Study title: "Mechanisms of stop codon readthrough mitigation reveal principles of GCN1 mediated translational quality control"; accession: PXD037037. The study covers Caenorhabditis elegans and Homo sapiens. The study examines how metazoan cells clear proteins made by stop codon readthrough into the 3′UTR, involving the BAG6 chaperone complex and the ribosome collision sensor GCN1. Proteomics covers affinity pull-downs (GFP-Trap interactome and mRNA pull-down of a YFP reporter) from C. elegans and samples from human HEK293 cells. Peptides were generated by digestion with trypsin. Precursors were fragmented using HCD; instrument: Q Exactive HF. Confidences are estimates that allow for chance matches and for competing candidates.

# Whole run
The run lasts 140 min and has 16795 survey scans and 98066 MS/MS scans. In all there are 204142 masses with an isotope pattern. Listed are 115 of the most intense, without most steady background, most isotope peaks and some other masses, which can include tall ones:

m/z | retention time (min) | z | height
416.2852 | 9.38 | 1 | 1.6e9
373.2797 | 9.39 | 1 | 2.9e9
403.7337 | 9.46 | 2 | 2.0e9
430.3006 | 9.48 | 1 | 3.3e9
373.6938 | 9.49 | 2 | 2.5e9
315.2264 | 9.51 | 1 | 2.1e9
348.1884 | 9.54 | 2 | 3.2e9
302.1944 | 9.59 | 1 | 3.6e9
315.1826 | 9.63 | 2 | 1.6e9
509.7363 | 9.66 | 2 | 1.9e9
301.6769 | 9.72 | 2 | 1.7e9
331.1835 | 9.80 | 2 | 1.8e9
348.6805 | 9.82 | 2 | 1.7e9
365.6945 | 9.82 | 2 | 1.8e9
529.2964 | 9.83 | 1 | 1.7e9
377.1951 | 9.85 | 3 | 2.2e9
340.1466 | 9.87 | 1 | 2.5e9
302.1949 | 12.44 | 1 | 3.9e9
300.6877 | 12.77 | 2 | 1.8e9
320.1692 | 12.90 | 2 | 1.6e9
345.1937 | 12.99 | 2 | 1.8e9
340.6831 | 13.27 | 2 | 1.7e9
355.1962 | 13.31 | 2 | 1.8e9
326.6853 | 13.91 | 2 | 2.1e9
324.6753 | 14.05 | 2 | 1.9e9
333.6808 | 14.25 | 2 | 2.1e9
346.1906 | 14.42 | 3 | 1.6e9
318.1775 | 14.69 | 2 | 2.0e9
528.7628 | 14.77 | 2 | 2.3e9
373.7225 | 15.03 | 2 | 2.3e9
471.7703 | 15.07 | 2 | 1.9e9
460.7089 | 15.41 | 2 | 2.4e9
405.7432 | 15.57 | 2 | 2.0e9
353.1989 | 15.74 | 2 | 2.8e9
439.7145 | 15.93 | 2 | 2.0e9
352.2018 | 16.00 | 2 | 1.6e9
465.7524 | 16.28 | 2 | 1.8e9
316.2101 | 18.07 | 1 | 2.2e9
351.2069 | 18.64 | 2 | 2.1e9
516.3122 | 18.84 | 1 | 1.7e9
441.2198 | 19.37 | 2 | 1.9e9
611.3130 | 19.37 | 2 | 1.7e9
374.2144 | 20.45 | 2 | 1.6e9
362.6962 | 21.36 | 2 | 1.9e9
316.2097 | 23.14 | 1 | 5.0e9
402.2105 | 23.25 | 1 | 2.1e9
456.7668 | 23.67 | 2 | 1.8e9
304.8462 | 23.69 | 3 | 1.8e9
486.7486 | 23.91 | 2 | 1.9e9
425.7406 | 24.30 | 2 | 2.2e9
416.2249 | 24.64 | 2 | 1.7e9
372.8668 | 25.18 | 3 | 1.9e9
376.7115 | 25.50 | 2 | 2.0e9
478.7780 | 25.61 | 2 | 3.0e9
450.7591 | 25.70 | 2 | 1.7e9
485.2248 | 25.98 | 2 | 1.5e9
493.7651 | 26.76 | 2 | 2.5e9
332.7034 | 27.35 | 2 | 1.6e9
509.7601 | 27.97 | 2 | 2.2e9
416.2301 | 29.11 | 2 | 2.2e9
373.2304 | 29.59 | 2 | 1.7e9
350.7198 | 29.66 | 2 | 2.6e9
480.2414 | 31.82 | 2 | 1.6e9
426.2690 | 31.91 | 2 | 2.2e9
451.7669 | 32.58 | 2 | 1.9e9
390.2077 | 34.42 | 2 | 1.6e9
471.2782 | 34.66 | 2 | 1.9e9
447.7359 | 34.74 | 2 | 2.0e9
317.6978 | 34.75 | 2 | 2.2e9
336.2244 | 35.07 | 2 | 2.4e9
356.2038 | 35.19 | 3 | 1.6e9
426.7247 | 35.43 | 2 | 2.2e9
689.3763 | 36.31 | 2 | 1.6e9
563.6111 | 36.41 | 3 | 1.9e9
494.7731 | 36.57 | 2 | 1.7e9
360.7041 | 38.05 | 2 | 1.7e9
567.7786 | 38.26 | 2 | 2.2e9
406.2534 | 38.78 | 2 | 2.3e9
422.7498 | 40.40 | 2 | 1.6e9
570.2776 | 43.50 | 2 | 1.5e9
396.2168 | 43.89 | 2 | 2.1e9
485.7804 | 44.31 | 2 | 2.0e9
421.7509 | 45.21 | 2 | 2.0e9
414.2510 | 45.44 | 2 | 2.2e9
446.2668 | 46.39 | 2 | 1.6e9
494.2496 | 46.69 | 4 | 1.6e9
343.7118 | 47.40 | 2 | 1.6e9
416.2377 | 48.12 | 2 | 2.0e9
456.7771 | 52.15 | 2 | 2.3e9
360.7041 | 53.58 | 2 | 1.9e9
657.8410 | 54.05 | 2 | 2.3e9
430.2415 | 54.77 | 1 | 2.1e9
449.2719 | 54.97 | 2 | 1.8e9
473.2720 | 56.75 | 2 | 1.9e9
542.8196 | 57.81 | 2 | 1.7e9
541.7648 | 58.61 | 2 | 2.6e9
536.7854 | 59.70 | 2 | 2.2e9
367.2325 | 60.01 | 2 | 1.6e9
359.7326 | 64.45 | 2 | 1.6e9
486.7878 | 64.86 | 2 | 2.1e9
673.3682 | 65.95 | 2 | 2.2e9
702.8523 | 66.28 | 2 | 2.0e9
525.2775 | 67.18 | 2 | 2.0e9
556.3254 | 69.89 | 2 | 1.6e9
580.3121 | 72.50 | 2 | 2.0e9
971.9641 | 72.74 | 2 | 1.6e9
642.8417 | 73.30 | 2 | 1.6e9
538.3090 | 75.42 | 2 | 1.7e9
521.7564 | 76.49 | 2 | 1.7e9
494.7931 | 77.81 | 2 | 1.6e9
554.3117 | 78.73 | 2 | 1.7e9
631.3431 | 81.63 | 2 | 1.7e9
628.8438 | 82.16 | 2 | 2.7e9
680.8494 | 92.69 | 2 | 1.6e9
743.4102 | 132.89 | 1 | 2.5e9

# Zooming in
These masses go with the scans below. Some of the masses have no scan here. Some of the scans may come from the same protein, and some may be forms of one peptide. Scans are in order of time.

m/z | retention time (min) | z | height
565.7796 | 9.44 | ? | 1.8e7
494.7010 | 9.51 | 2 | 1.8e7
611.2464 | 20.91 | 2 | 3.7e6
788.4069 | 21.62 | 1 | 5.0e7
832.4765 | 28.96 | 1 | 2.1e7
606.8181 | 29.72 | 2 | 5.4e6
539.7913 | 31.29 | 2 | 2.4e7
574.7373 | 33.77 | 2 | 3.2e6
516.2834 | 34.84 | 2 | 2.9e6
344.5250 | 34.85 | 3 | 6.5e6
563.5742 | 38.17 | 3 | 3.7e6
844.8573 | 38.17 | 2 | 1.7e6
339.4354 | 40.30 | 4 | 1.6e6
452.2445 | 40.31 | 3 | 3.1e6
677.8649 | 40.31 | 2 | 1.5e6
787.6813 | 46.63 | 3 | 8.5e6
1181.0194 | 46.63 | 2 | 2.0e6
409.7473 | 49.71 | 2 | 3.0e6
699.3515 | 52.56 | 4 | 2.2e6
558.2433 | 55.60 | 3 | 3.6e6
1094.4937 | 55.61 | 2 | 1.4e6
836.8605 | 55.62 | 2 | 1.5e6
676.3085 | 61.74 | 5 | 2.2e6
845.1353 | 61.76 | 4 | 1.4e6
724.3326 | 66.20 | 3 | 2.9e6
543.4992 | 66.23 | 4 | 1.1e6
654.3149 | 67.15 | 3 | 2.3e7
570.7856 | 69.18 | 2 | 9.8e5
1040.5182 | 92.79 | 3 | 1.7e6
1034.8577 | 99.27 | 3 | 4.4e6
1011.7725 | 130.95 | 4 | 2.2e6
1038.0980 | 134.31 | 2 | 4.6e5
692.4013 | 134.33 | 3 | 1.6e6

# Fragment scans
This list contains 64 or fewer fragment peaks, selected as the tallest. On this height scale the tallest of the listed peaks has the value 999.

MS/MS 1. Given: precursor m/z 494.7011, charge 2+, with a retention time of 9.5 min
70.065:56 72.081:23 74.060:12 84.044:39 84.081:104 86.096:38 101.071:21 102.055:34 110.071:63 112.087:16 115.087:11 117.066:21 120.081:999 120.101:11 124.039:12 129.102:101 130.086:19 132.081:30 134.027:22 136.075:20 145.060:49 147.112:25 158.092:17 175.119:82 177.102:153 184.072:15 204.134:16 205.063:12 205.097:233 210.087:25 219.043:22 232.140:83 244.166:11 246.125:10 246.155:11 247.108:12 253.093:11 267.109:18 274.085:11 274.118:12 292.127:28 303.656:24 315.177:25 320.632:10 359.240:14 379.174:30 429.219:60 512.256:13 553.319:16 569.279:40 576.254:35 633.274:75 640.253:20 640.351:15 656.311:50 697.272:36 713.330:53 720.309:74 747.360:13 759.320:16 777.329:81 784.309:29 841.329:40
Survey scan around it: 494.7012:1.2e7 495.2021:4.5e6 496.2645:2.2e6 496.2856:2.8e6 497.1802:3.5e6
Interpretation: FGSGM(ox)NM(ox)GR - 99%
Interpreted peaks: 112.087 Imm-R-NH3, 117.066 GS-CO internal, 120.081 Imm-F, 145.060 GS internal, 158.092 y1-NH3, 175.119 y1, 177.102 a2, 205.063 GM(ox) internal, 205.097 b2, 232.140 y2, 247.108 y4++, 274.118 b3-H2O, 292.127 b3, 315.177 y3-CH4SO, 320.632 y5++, 379.174 y3, 429.219 y4-CH4SO, 576.254 y5-CH4SO, 633.274 y6-CH4SO, 640.253 y5, 697.272 y6, 720.309 y7-CH4SO, 777.329 y8-CH4SO, 784.309 y7, 841.329 y8

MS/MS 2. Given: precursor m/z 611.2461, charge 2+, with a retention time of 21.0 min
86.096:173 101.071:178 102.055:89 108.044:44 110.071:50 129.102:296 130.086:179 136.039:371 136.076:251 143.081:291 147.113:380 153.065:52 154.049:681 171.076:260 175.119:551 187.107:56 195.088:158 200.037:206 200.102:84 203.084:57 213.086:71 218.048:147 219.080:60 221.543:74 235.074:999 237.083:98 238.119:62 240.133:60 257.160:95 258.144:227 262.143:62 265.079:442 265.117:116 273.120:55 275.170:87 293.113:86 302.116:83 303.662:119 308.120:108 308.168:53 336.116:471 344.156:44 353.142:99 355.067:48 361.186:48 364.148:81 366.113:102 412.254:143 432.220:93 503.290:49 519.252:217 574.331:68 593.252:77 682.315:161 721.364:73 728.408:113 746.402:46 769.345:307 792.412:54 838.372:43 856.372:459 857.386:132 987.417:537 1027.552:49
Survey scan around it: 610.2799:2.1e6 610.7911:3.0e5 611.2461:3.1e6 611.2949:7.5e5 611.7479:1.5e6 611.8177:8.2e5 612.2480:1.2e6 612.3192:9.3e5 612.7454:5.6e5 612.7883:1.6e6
Interpretation: SM(ox)MSSYSAADR - 99%
Interpreted peaks: 136.076 Imm-Y, 171.076 b2-CH4SO, 175.119 y1, 235.074 b2, 273.120 y2-NH3, 302.116 b3-CH4SO, 344.156 y3-NH3, 361.186 y3, 366.113 b3, 432.220 y4, 519.252 y5, 682.315 y6, 769.345 y7, 838.372 y8-H2O, 856.372 y8, 987.417 y9

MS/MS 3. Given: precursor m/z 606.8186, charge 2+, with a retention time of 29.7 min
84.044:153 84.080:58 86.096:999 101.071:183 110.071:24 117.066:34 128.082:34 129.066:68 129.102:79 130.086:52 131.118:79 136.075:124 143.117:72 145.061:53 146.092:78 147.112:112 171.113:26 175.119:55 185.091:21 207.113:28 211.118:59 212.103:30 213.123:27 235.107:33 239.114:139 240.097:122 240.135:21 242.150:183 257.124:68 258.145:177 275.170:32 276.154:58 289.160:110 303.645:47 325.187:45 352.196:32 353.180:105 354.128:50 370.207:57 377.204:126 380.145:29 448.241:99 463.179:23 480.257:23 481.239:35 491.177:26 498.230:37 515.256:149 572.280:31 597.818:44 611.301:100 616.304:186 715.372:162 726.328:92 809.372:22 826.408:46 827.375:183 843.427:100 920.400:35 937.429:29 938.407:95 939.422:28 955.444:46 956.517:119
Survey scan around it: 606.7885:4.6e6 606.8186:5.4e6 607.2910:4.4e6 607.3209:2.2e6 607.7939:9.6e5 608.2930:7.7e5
Interpretation: QQLQVTPENR - 99%
Interpreted peaks: 84.044 Imm-E-H2O, 86.096 Imm-L/I, 101.071 a1, 175.119 y1, 239.114 b2-H2O, 240.097 b2-NH3, 242.150 QL internal, 257.124 b2, 289.160 y2, 352.196 b3-H2O, 353.180 b3-NH3, 370.207 b3, 480.257 b4-H2O, 481.239 b4-NH3, 498.230 y4-NH3, 515.256 y4, 597.818 parent-H2O++, 616.304 y5, 715.372 y6, 826.408 y7-NH3, 843.427 y7, 956.517 y8
Probably co-isolated: SGLQTDYATEK/2 at m/z 606.79, with 145.061 b2, 147.112 y1, 258.145 b3, 276.154 y2, 377.204 y3, 448.241 y4, 611.301 y5, 726.328 y6, 827.375 y7, 937.429 b9

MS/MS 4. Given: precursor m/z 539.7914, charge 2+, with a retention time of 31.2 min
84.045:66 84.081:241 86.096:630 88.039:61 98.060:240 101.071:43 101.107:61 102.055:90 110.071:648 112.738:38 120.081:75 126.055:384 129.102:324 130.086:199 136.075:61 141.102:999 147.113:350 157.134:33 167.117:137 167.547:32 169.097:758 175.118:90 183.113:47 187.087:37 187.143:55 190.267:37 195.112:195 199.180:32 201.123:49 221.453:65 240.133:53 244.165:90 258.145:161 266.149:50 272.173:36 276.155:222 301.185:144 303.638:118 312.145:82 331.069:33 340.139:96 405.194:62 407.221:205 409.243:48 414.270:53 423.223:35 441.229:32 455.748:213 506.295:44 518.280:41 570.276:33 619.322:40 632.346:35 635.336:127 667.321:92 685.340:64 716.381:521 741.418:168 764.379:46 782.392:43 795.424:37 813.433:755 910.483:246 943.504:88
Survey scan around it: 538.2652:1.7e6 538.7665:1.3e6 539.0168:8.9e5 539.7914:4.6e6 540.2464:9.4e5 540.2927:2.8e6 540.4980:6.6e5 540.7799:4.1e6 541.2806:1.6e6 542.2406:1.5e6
Interpretation: PAPPPTIEEK - 99%
Interpreted peaks: 84.045 Imm-E-H2O, 84.081 Imm-K-NH3, 86.096 Imm-L/I, 101.107 Imm-K, 102.055 Imm-E, 129.102 y1-H2O, 130.086 y1-NH3, 141.102 a2, 147.113 y1, 167.117 PP-CO internal, 169.097 b2, 195.112 PP internal, 258.145 y2-H2O, 266.149 b3, 276.155 y2, 405.194 y3, 407.221 y7++, 409.243 PPTI internal, 455.748 y8++, 506.295 PPPTI internal, 518.280 y4, 570.276 PTIEE internal, 619.322 y5, 635.336 PPPTIE internal, 716.381 y6, 795.424 y7-H2O, 813.433 y7, 910.483 y8

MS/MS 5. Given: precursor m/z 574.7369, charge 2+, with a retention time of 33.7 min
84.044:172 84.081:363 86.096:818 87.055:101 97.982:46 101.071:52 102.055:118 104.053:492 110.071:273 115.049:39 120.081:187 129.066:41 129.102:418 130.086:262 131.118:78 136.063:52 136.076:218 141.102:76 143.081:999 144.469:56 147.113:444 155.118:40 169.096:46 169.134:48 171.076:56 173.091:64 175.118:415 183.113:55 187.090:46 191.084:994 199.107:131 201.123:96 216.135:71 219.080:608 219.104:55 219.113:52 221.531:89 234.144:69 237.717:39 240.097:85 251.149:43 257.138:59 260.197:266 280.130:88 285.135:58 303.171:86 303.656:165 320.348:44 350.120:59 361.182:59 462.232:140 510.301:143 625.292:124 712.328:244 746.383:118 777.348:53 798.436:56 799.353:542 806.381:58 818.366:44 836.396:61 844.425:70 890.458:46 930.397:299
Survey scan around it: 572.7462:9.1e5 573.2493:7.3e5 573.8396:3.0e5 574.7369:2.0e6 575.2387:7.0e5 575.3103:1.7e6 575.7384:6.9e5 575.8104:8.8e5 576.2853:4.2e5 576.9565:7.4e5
Interpretation: SMMSSYTADR - 99%
Interpreted peaks: 104.053 Imm-M, 136.076 Imm-Y, 175.118 y1, 191.084 a2, 219.080 b2, 350.120 b3, 361.182 y3, 462.232 y4, 625.292 y5, 712.328 y6, 799.353 y7, 930.397 y8

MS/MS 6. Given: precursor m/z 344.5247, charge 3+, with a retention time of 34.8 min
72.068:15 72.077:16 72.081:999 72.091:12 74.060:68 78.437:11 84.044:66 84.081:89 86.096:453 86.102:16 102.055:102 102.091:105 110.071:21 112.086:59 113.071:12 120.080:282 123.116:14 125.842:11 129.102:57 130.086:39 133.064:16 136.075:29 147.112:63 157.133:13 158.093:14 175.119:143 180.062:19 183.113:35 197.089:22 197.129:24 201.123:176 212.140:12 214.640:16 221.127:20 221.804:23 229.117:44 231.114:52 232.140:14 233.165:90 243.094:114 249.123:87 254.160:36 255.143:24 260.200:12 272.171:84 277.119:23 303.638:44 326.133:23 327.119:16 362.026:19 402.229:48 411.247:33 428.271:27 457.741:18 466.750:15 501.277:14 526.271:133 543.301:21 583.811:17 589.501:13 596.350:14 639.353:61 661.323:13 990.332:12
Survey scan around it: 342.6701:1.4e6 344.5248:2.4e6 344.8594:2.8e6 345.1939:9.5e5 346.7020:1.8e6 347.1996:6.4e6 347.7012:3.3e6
Interpretation: VEFIDRPR - 99%
Interpreted peaks: 72.081 Imm-V, 84.044 Imm-E-H2O, 86.096 Imm-L/I, 102.055 Imm-E, 112.086 Imm-R-NH3, 120.080 Imm-F, 158.093 y1-NH3, 175.119 y1, 201.123 a2, 214.640 y3++, 229.117 b2, 249.123 EF-CO internal, 254.160 y2-H2O, 255.143 y2-NH3, 272.171 y2, 277.119 EF internal, 402.229 y6++, 411.247 y3-NH3, 428.271 y3, 457.741 y7-H2O++, 466.750 y7++, 526.271 y4-NH3, 543.301 y4, 639.353 y5-NH3

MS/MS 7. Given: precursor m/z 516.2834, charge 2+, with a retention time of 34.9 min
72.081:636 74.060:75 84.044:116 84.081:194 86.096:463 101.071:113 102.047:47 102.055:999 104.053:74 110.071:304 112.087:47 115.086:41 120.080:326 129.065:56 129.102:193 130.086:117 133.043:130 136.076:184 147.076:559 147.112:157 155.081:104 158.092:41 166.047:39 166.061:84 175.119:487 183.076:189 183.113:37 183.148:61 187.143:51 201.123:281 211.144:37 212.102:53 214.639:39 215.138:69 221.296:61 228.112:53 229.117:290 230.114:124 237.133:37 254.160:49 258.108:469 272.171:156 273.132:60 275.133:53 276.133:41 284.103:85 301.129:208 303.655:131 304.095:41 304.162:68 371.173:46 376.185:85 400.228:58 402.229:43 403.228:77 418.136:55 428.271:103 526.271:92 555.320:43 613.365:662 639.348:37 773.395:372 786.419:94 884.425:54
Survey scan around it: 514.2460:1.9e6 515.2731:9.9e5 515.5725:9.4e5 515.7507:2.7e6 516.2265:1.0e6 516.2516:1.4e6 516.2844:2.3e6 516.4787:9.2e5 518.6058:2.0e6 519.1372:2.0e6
Same neutral mass as scan 6, in a different charge state and at about the same time. Recurring here: that scan's b2, y1, y2, y3 and y6++.
Interpretation: VEFIDRPR - 98%
Interpreted peaks: 72.081 Imm-V, 84.044 Imm-E-H2O, 86.096 Imm-L/I, 102.055 Imm-E, 112.087 Imm-R-NH3, 120.080 Imm-F, 158.092 y1-NH3, 175.119 y1, 201.123 a2, 229.117 b2, 254.160 y2-H2O, 272.171 y2, 376.185 b3, 402.229 y6++, 428.271 y3, 526.271 y4-NH3, 786.419 y6-NH3

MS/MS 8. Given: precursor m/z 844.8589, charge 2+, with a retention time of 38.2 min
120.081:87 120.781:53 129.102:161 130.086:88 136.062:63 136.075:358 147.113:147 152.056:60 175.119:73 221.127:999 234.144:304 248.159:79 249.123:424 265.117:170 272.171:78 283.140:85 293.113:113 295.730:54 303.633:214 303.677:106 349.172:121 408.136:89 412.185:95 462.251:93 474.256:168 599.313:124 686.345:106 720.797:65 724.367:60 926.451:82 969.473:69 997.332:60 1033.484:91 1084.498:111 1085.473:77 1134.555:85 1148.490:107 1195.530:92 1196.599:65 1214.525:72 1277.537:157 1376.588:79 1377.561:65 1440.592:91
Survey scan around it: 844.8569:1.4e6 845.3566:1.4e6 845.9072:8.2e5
Interpretation: TFYEDEM(ox)ASHLDSK - 99%
Interpreted peaks: 120.081 Imm-F, 129.102 y1-H2O, 130.086 y1-NH3, 136.075 Imm-Y, 147.113 y1, 221.127 a2, 234.144 y2, 249.123 b2, 265.117 YE-CO internal, 293.113 YE internal, 349.172 y3, 412.185 b3, 462.251 y4, 599.313 y5, 686.345 y6, 720.797 y12++, 1148.490 y10, 1277.537 y11, 1376.588 y12-CH4SO, 1440.592 y12

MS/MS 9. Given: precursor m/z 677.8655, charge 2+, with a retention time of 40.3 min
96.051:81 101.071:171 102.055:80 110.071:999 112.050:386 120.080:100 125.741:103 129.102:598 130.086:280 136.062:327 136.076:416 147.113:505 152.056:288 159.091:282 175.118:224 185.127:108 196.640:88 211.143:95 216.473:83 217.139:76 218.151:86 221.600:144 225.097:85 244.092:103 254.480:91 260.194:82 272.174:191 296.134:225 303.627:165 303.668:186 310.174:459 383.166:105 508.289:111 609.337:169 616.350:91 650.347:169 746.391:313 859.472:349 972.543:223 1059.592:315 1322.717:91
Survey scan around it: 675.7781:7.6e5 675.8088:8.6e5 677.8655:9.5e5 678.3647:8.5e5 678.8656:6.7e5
Interpretation: TGHSLLHTLYGR - 99%
Interpreted peaks: 110.071 Imm-H, 136.076 Imm-Y, 175.118 y1, 296.134 b3, 383.166 b4, 508.289 y4, 609.337 b6, 746.391 b7, 859.472 y7, 1059.592 y9

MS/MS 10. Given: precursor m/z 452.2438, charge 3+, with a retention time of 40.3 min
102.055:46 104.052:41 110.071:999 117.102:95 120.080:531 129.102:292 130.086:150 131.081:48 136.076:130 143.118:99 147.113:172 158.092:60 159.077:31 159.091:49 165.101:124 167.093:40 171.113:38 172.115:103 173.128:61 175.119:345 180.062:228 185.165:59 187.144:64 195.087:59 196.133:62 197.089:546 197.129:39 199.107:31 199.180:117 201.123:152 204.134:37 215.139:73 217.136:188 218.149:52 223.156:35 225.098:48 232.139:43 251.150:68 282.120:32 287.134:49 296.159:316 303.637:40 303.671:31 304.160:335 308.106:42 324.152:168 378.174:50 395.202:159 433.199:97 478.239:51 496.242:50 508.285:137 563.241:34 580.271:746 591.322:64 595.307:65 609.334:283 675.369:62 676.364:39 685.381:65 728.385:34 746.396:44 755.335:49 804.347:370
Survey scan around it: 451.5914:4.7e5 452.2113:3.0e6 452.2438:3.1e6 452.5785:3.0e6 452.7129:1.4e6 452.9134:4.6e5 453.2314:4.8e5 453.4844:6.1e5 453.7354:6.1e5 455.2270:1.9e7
Same neutral mass as scan 9, at another charge and at about the same time. The peaks in common include scan 9's b6, b7, y1 and y4.
Interpretation: TGHSLLHTLYGR - 99%
Interpreted peaks: 110.071 Imm-H, 131.081 a2, 136.076 Imm-Y, 158.092 y1-NH3, 159.077 b2, 175.119 y1, 232.139 y2, 282.120 GHS internal, 378.174 y3-NH3, 395.202 y3, 478.239 b5-H2O, 496.242 b5, 508.285 y4, 591.322 b6-H2O, 609.334 b6, 728.385 b7-H2O, 746.396 b7

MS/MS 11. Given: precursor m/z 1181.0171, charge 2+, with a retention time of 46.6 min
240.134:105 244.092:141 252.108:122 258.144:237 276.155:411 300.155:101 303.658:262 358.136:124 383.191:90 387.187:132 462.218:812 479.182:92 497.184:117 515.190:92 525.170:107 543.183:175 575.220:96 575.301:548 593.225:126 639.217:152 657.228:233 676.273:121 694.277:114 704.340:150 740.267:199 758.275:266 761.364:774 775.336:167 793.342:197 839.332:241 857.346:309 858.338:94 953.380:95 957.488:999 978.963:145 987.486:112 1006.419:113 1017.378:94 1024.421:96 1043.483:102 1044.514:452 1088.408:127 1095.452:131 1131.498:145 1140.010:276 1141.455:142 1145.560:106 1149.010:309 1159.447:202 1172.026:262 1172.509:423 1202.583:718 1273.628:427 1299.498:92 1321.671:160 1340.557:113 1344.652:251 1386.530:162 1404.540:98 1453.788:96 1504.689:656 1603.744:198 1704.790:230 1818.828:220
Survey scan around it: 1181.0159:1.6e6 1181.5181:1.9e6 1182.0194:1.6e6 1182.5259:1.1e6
Interpretation: EM(ox)EHNTVC(cam)AAGTSPVGEIGEEK - 99%
Interpreted peaks: 252.108 HN internal, 258.144 y2-H2O, 276.155 y2, 300.155 GEI internal, 383.191 PVGE internal, 387.187 y3-H2O, 462.218 y4, 515.190 a4, 525.170 b4-H2O, 543.183 b4, 575.301 y5, 593.225 b5-CH4SO, 639.217 b5-H2O, 657.228 b5, 694.277 b6-CH4SO, 704.340 y6, 740.267 b6-H2O, 758.275 b6, 761.364 y7, 793.342 b7-CH4SO, 839.332 b7-H2O, 857.346 b7, 957.488 y9, 1017.378 b8, 1044.514 y10, 1088.408 b9, 1095.452 b10-CH4SO, 1145.560 y11, 1149.010 parent-CH4SO++, 1159.447 b10, 1172.026 parent-H2O++, 1172.509 parent-NH3++, 1202.583 y12, 1273.628 y13, 1299.498 b12-H2O, 1344.652 y14, 1386.530 b13-H2O, 1404.540 b13, 1504.689 y15, 1603.744 y16, 1704.790 y17, 1818.828 y18

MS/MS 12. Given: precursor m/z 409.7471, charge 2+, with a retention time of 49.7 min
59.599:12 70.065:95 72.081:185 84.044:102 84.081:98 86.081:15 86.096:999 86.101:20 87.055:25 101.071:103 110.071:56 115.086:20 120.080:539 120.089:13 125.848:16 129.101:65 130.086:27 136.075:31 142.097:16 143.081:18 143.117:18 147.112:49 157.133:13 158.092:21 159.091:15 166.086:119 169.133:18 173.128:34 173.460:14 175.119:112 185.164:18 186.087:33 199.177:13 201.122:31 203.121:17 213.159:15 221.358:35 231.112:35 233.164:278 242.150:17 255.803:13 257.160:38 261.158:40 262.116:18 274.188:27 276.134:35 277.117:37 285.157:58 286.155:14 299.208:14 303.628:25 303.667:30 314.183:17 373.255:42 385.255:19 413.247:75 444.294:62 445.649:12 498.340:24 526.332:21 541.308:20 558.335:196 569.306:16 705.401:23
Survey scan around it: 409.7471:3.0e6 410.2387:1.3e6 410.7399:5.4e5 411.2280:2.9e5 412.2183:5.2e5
Interpretation: LFNAVVR - 99%
Interpreted peaks: 72.081 Imm-V, 86.096 Imm-L/I, 87.055 Imm-N, 120.080 Imm-F, 158.092 y1-NH3, 175.119 y1, 186.087 NA internal, 233.164 a2, 257.160 y2-NH3, 261.158 b2, 262.116 FN internal, 274.188 y2, 285.157 NAV internal, 373.255 y3, 444.294 y4, 541.308 y5-NH3, 558.335 y5, 705.401 y6

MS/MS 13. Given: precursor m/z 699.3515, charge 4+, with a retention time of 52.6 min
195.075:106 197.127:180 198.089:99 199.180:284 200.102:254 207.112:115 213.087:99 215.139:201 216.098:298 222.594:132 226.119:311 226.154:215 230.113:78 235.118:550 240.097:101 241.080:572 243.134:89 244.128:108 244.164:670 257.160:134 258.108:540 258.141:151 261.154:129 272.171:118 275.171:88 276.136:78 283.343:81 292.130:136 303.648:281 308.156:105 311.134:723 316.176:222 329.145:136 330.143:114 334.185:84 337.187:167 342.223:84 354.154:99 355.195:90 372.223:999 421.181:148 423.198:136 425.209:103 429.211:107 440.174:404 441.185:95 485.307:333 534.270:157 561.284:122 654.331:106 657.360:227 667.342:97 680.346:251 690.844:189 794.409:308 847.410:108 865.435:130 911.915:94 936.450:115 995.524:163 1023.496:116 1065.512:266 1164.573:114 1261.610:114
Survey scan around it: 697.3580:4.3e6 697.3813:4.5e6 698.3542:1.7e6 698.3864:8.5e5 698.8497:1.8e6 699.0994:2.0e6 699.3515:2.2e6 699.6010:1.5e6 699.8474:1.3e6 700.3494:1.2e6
Interpretation: SGNFSAAMKDLSGKHPVSALMEIC(cam)NK via the M+2 peak - 55%
Interpreted peaks: 244.128 y2-NH3, 261.154 y2, 421.181 y3, 534.270 y4, 690.844 y12-H2O++, 1065.512 y9, 1164.573 y10, 1261.610 y11

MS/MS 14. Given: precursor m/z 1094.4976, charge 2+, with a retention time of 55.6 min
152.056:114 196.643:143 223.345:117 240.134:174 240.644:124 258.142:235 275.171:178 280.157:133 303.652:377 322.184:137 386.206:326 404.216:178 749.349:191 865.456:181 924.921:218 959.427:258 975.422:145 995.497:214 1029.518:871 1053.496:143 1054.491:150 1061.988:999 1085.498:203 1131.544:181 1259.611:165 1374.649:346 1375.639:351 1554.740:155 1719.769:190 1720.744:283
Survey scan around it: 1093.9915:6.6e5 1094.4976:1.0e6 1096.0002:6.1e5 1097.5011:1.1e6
Interpretation: FLGLYRDEHQDFM(ox)DEQK via the M+1 peak - 85%
Interpreted peaks: 258.142 y2-NH3, 275.171 y2, 386.206 y3-H2O, 404.216 y3, 749.349 y6-CH4SO, 865.456 b7, 1061.988 parent-CH4SO++, 1085.498 parent-NH3++, 1131.544 b9, 1259.611 b10, 1374.649 b11, 1719.769 b14-CH4SO

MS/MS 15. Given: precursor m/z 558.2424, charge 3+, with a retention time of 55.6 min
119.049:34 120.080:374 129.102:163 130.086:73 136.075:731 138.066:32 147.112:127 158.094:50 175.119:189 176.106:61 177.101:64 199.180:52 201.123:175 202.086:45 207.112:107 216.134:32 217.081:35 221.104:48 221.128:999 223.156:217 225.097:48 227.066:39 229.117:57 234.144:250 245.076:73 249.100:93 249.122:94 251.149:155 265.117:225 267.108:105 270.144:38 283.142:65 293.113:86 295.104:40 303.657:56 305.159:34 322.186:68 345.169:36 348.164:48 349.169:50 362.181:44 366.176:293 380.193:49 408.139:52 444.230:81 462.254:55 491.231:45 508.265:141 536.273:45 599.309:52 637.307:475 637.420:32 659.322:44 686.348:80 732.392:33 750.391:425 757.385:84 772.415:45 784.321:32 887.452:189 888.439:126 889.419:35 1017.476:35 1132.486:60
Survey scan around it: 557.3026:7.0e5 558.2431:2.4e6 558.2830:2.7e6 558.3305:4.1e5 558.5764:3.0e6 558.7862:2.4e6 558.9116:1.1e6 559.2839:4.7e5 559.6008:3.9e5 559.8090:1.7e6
Relative to scan 8, this peptide measures about 16.00 Da lighter. The peaks in common include scan 8's b2, y1, y2, y3, y4, y5 and y6. Shifted by that mass: that scan's y10 to 1132.486.
Interpretation: TFYEDEMASHLDSK - 99%
Interpreted peaks: 120.080 Imm-F, 129.102 y1-H2O, 130.086 y1-NH3, 136.075 Imm-Y, 147.112 y1, 216.134 y2-H2O, 217.081 ED-CO internal, 221.128 a2, 223.156 HL-CO internal, 225.097 SH internal, 227.066 ED-H2O internal, 234.144 y2, 245.076 ED internal, 249.122 b2, 251.149 HL internal, 265.117 YE-CO internal, 293.113 YE internal, 349.169 y3, 408.139 YED internal, 462.254 y4, 599.309 y5, 686.348 y6, 757.385 y7, 888.439 y8, 1017.476 y9, 1132.486 y10
Probably co-isolated: VEHIEWFR/2 at m/z 558.28, with 175.119 y1, 229.117 b2, 322.186 y2, 366.176 b3, 508.265 y3, 637.307 y4, 750.391 y5, 887.452 y6

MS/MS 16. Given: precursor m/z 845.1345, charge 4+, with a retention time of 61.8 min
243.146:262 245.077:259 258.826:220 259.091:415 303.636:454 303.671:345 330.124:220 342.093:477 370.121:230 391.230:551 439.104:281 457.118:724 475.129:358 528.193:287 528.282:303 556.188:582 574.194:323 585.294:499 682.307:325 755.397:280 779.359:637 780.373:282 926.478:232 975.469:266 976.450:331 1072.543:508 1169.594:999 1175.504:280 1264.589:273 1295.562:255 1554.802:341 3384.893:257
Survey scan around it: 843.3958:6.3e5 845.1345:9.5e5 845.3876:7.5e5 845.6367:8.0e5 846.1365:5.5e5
Interpretation: EDDDVIVNKPHVSDEEEEEPPFYHHPFK - 90%
Interpreted peaks: 243.146 NK internal, 245.077 b2, 259.091 EE internal, 342.093 b3-H2O, 391.230 y3, 457.118 b4-H2O, 475.129 b4, 528.282 y4, 556.188 b5-H2O, 574.194 b5, 585.294 y9++, 682.307 PFYHH internal, 779.359 PPFYHH internal, 975.469 y7, 1072.543 y8, 1169.594 y9, 1175.504 y19++

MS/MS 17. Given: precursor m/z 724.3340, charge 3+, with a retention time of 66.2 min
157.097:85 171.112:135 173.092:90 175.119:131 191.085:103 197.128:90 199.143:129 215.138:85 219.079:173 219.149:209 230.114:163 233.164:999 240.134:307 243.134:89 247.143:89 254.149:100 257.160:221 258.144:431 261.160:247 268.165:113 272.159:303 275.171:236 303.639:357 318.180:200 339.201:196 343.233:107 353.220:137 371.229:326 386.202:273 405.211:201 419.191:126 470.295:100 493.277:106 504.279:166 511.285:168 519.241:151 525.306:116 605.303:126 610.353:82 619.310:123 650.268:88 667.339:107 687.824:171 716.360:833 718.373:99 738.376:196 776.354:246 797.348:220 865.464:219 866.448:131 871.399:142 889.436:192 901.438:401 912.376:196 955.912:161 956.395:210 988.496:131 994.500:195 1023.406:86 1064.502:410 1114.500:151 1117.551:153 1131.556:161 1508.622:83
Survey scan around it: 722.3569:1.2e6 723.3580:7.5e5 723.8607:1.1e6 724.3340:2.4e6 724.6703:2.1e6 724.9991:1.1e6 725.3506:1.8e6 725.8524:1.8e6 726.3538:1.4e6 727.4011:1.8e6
Interpretation: FLGLYRDEHQDFMDEQK - 99%
Interpreted peaks: 233.164 a2, 257.160 y2-H2O, 258.144 y2-NH3, 261.160 b2, 275.171 y2, 318.180 b3, 386.202 y3-H2O, 519.241 y4, 687.824 b11++, 797.348 y6, 865.464 b7, 912.376 y7, 955.912 y15++, 994.500 b8, 1023.406 y8-NH3, 1131.556 b9

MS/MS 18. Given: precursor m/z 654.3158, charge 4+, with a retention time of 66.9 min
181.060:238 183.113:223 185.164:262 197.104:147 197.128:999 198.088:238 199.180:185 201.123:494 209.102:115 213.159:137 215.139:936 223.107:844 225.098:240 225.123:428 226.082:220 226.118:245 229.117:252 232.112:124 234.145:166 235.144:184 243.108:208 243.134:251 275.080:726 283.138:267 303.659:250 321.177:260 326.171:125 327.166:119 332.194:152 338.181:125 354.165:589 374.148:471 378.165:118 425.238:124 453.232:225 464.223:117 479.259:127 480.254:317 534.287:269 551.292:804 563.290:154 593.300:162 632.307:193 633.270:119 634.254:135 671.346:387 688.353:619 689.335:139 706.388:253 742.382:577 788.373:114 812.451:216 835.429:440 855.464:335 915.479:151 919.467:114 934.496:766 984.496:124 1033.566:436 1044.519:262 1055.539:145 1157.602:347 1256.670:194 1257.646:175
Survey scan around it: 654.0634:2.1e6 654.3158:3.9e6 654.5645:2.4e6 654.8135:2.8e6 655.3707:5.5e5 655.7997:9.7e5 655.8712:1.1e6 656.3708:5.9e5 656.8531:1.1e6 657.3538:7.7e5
Interpretation: AATEALGEKSPDSATVSGYDIMK(cm)SK - 30%
Interpreted peaks: 226.118 b3-H2O, 234.145 y2, 453.232 y12+++, 551.292 y4, 593.300 y10++, 1055.539 b11

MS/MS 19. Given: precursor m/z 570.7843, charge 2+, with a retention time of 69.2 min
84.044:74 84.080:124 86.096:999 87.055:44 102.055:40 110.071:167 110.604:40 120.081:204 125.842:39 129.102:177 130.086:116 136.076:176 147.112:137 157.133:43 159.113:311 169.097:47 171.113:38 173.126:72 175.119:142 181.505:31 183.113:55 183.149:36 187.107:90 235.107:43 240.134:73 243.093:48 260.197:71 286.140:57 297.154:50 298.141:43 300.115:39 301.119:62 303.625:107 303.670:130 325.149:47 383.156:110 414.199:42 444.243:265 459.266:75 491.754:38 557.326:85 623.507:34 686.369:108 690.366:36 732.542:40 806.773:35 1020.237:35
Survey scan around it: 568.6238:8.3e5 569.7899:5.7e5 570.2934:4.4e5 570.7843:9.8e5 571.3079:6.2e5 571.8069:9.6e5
Interpretation: unassigned

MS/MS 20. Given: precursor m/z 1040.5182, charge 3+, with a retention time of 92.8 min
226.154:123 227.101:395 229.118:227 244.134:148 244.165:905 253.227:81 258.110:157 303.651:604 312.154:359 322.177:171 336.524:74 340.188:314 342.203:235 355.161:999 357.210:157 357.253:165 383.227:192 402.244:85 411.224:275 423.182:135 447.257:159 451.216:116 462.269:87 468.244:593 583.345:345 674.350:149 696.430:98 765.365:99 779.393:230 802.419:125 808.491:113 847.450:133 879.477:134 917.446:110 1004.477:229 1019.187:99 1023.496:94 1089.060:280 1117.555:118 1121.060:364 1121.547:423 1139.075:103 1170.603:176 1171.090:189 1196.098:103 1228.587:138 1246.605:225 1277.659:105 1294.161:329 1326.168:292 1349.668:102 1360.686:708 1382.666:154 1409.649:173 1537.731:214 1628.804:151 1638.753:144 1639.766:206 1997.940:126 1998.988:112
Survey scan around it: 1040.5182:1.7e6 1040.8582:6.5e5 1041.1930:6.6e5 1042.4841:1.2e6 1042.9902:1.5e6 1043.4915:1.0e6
Interpretation: LPEQPVDVPSEIADSSM(ox)TRPQELPELPK via the M+1 peak - 30%; alternatively LPEQPVDVPSEIADSSM(ox)TRPQ(deam)ELPELPK - 5%
Interpreted peaks under the best match: 226.154 y2-H2O, 244.165 y2, 312.154 PVD internal, 322.177 b3-H2O, 340.188 b3, 355.161 PEQ internal, 357.253 y3, 411.224 PVDV internal, 451.216 b4-NH3, 468.244 b4, 583.345 y5, 696.430 y6, 779.393 b7, 1089.060 y20-CH4SO++, 1121.060 y20++, 1170.603 y21++, 1277.659 y23++, 1294.161 y24-CH4SO++, 1326.168 y24++, 1628.804 y14

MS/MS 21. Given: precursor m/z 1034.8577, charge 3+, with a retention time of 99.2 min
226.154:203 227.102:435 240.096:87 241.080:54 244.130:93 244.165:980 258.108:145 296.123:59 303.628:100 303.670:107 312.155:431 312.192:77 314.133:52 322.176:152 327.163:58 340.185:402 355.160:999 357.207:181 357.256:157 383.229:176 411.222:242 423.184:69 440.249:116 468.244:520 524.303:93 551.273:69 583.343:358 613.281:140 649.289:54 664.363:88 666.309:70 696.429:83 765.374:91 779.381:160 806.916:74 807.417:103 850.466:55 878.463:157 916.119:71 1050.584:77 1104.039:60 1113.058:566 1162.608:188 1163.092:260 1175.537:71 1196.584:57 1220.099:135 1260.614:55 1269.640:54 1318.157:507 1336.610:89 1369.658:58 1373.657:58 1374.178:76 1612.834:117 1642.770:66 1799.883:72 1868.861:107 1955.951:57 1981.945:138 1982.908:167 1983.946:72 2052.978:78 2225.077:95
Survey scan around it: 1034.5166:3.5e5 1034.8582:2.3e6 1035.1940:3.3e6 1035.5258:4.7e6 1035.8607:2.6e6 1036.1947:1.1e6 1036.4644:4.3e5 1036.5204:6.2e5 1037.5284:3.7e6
Interpretation: LPEQPVDVPSEIADSSMTRPQELPELPK - 90%
Interpreted peaks: 226.154 y2-H2O, 227.102 PE internal, 240.096 EQ-H2O internal, 244.165 y2, 258.108 EQ internal, 296.123 PSE-H2O internal, 312.155 PVD internal, 312.192 a3, 314.133 PSE internal, 322.176 b3-H2O, 340.185 b3, 355.160 PEQ internal, 357.256 y3, 411.222 PVDV internal, 440.249 a4, 468.244 b4, 583.343 y5, 613.281 PSEIAD internal, 664.363 b6, 666.309 PEQPVD internal, 696.429 y6, 779.381 b7, 806.916 y14++, 807.417 y14++ M+1, 850.466 a8, 878.463 b8, 1050.584 y9, 1104.039 y20-H2O++, 1113.058 y20++, 1162.608 y21++, 1220.099 y22++, 1260.614 b23++, 1269.640 y23++, 1318.157 y24++, 1373.657 b25++, 1612.834 y14, 2052.978 b19, 2225.077 y20

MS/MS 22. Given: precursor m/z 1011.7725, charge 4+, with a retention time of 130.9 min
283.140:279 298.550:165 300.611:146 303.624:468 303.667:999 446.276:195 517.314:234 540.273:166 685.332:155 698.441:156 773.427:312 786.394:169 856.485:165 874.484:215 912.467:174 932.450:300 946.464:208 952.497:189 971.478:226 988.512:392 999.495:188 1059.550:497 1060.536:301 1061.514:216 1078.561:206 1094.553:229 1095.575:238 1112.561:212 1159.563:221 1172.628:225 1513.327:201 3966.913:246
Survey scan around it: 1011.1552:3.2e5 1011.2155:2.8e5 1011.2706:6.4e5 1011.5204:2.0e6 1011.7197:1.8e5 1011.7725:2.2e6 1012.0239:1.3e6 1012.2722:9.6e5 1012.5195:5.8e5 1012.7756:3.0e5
Interpretation: IDAWAQLNSIPGQFTGSTGVQVLTQEQLANTGAQAWIK via the M+2 peak - 85%
Interpreted peaks: 283.140 PGQ internal, 446.276 y3, 517.314 y4, 685.332 b6, 773.427 y7, 874.484 y8, 912.467 b8, 971.478 y9-NH3, 988.512 y9, 999.495 b9, 1059.550 y10, 1094.553 b10-H2O, 1112.561 b10, 1172.628 y11

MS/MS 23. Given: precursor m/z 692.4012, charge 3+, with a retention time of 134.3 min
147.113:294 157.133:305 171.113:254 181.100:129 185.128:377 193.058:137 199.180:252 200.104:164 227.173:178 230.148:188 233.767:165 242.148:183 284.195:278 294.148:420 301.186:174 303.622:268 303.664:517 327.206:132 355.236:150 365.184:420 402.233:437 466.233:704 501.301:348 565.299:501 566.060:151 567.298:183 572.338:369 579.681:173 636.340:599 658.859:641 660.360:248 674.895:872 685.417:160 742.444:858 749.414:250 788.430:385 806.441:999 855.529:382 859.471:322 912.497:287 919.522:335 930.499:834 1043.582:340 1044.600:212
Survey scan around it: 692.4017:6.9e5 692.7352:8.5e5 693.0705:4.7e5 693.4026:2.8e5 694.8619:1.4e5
Interpretation: IAAQGFTVAAILLGLAVTAM(ox)K - 99%
Interpreted peaks: 147.113 y1, 157.133 a2, 171.113 VA internal, 185.128 b2, 199.180 IL-CO internal, 200.104 AQ internal, 227.173 IL internal, 230.148 y2-CH4SO, 242.148 VAA internal, 284.195 LLG internal, 294.148 y2, 301.186 y3-CH4SO, 355.236 VAAI internal, 365.184 y3, 402.233 y4-CH4SO, 466.233 y4, 501.301 y5-CH4SO, 565.299 y5, 572.338 y6-CH4SO, 636.340 y6, 685.417 y14-NH3++, 742.444 y8-CH4SO, 749.414 y7, 788.430 b8, 806.441 y8, 855.529 y9-CH4SO, 859.471 b9, 912.497 b10-H2O, 919.522 y9, 930.499 b10, 1043.582 b11

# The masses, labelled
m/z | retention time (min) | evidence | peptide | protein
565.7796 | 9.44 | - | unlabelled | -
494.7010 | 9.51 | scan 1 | FGSGM(ox)NM(ox)GR | HNRNPM
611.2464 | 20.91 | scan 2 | SM(ox)MSSYSAADR | SON
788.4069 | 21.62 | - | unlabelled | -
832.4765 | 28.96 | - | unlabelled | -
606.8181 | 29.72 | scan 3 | QQLQVTPENR | BTBD2
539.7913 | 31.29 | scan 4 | PAPPPTIEEK | SON
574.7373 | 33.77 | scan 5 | SMMSSYTADR | SON
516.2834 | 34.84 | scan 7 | VEFIDRPR | BTBD2
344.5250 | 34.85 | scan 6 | VEFIDRPR | BTBD2
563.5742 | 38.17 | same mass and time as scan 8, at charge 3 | TFYEDEM(ox)ASHLDSK | AKAP8L
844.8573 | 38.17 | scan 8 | TFYEDEM(ox)ASHLDSK | AKAP8L
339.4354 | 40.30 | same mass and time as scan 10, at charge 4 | TGHSLLHTLYGR | SDHA
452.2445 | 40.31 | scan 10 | TGHSLLHTLYGR | SDHA
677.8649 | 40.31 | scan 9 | TGHSLLHTLYGR | SDHA
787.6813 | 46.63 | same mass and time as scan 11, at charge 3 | EM(ox)EHNTVC(cam)AAGTSPVGEIGEEK | SON
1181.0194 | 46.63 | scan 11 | EM(ox)EHNTVC(cam)AAGTSPVGEIGEEK | SON
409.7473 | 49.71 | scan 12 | LFNAVVR | BTBD2
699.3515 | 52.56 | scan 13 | SGNFSAAMKDLSGKHPVSALMEIC(cam)NK via the M+2 peak (uncertain) | SON, if the peptide is right
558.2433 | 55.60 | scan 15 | TFYEDEMASHLDSK | AKAP8L
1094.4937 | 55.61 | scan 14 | FLGLYRDEHQDFM(ox)DEQK via the M+1 peak | MRPS33
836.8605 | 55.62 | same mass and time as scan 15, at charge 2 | TFYEDEMASHLDSK | AKAP8L
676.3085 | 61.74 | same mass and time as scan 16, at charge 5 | EDDDVIVNKPHVSDEEEEEPPFYHHPFK | SON
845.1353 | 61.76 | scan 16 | EDDDVIVNKPHVSDEEEEEPPFYHHPFK | SON
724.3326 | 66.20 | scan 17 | FLGLYRDEHQDFMDEQK | MRPS33
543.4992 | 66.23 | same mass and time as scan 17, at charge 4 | FLGLYRDEHQDFMDEQK | MRPS33
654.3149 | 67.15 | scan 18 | AATEALGEKSPDSATVSGYDIMK(cm)SK (only a guess) | MPRIP, if the peptide is right
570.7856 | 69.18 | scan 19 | unlabelled | -
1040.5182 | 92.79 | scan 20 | LPEQPVDVPSEIADSSM(ox)TRPQELPELPK via the M+1 peak (only a guess) | SON, if the peptide is right
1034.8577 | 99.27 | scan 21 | LPEQPVDVPSEIADSSMTRPQELPELPK | SON
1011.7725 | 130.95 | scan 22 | IDAWAQLNSIPGQFTGSTGVQVLTQEQLANTGAQAWIK via the M+2 peak | SON
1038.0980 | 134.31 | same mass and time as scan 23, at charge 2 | IAAQGFTVAAILLGLAVTAM(ox)K | HIGD2A
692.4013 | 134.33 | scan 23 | IAAQGFTVAAILLGLAVTAM(ox)K | HIGD2A

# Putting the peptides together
- Scans 2, 4, 5, 11, 16, 21 and 22: 7 peptides of Protein SON (SON, P18583, Homo sapiens). These scans cover residues 339-366, 1091-1101, 1113-1122, 1544-1565, 2083-2092, 2117-2144 and 2257-2294 of its 2426 residues. Scans 13 and 20 may belong here too.
- Scans 3, 6, 7 and 12: 3 peptides of BTB/POZ domain-containing protein 2 (BTBD2, Q9BX70, Homo sapiens). These scans cover residues 282-288, 297-306 and 357-364 of its 525 residues.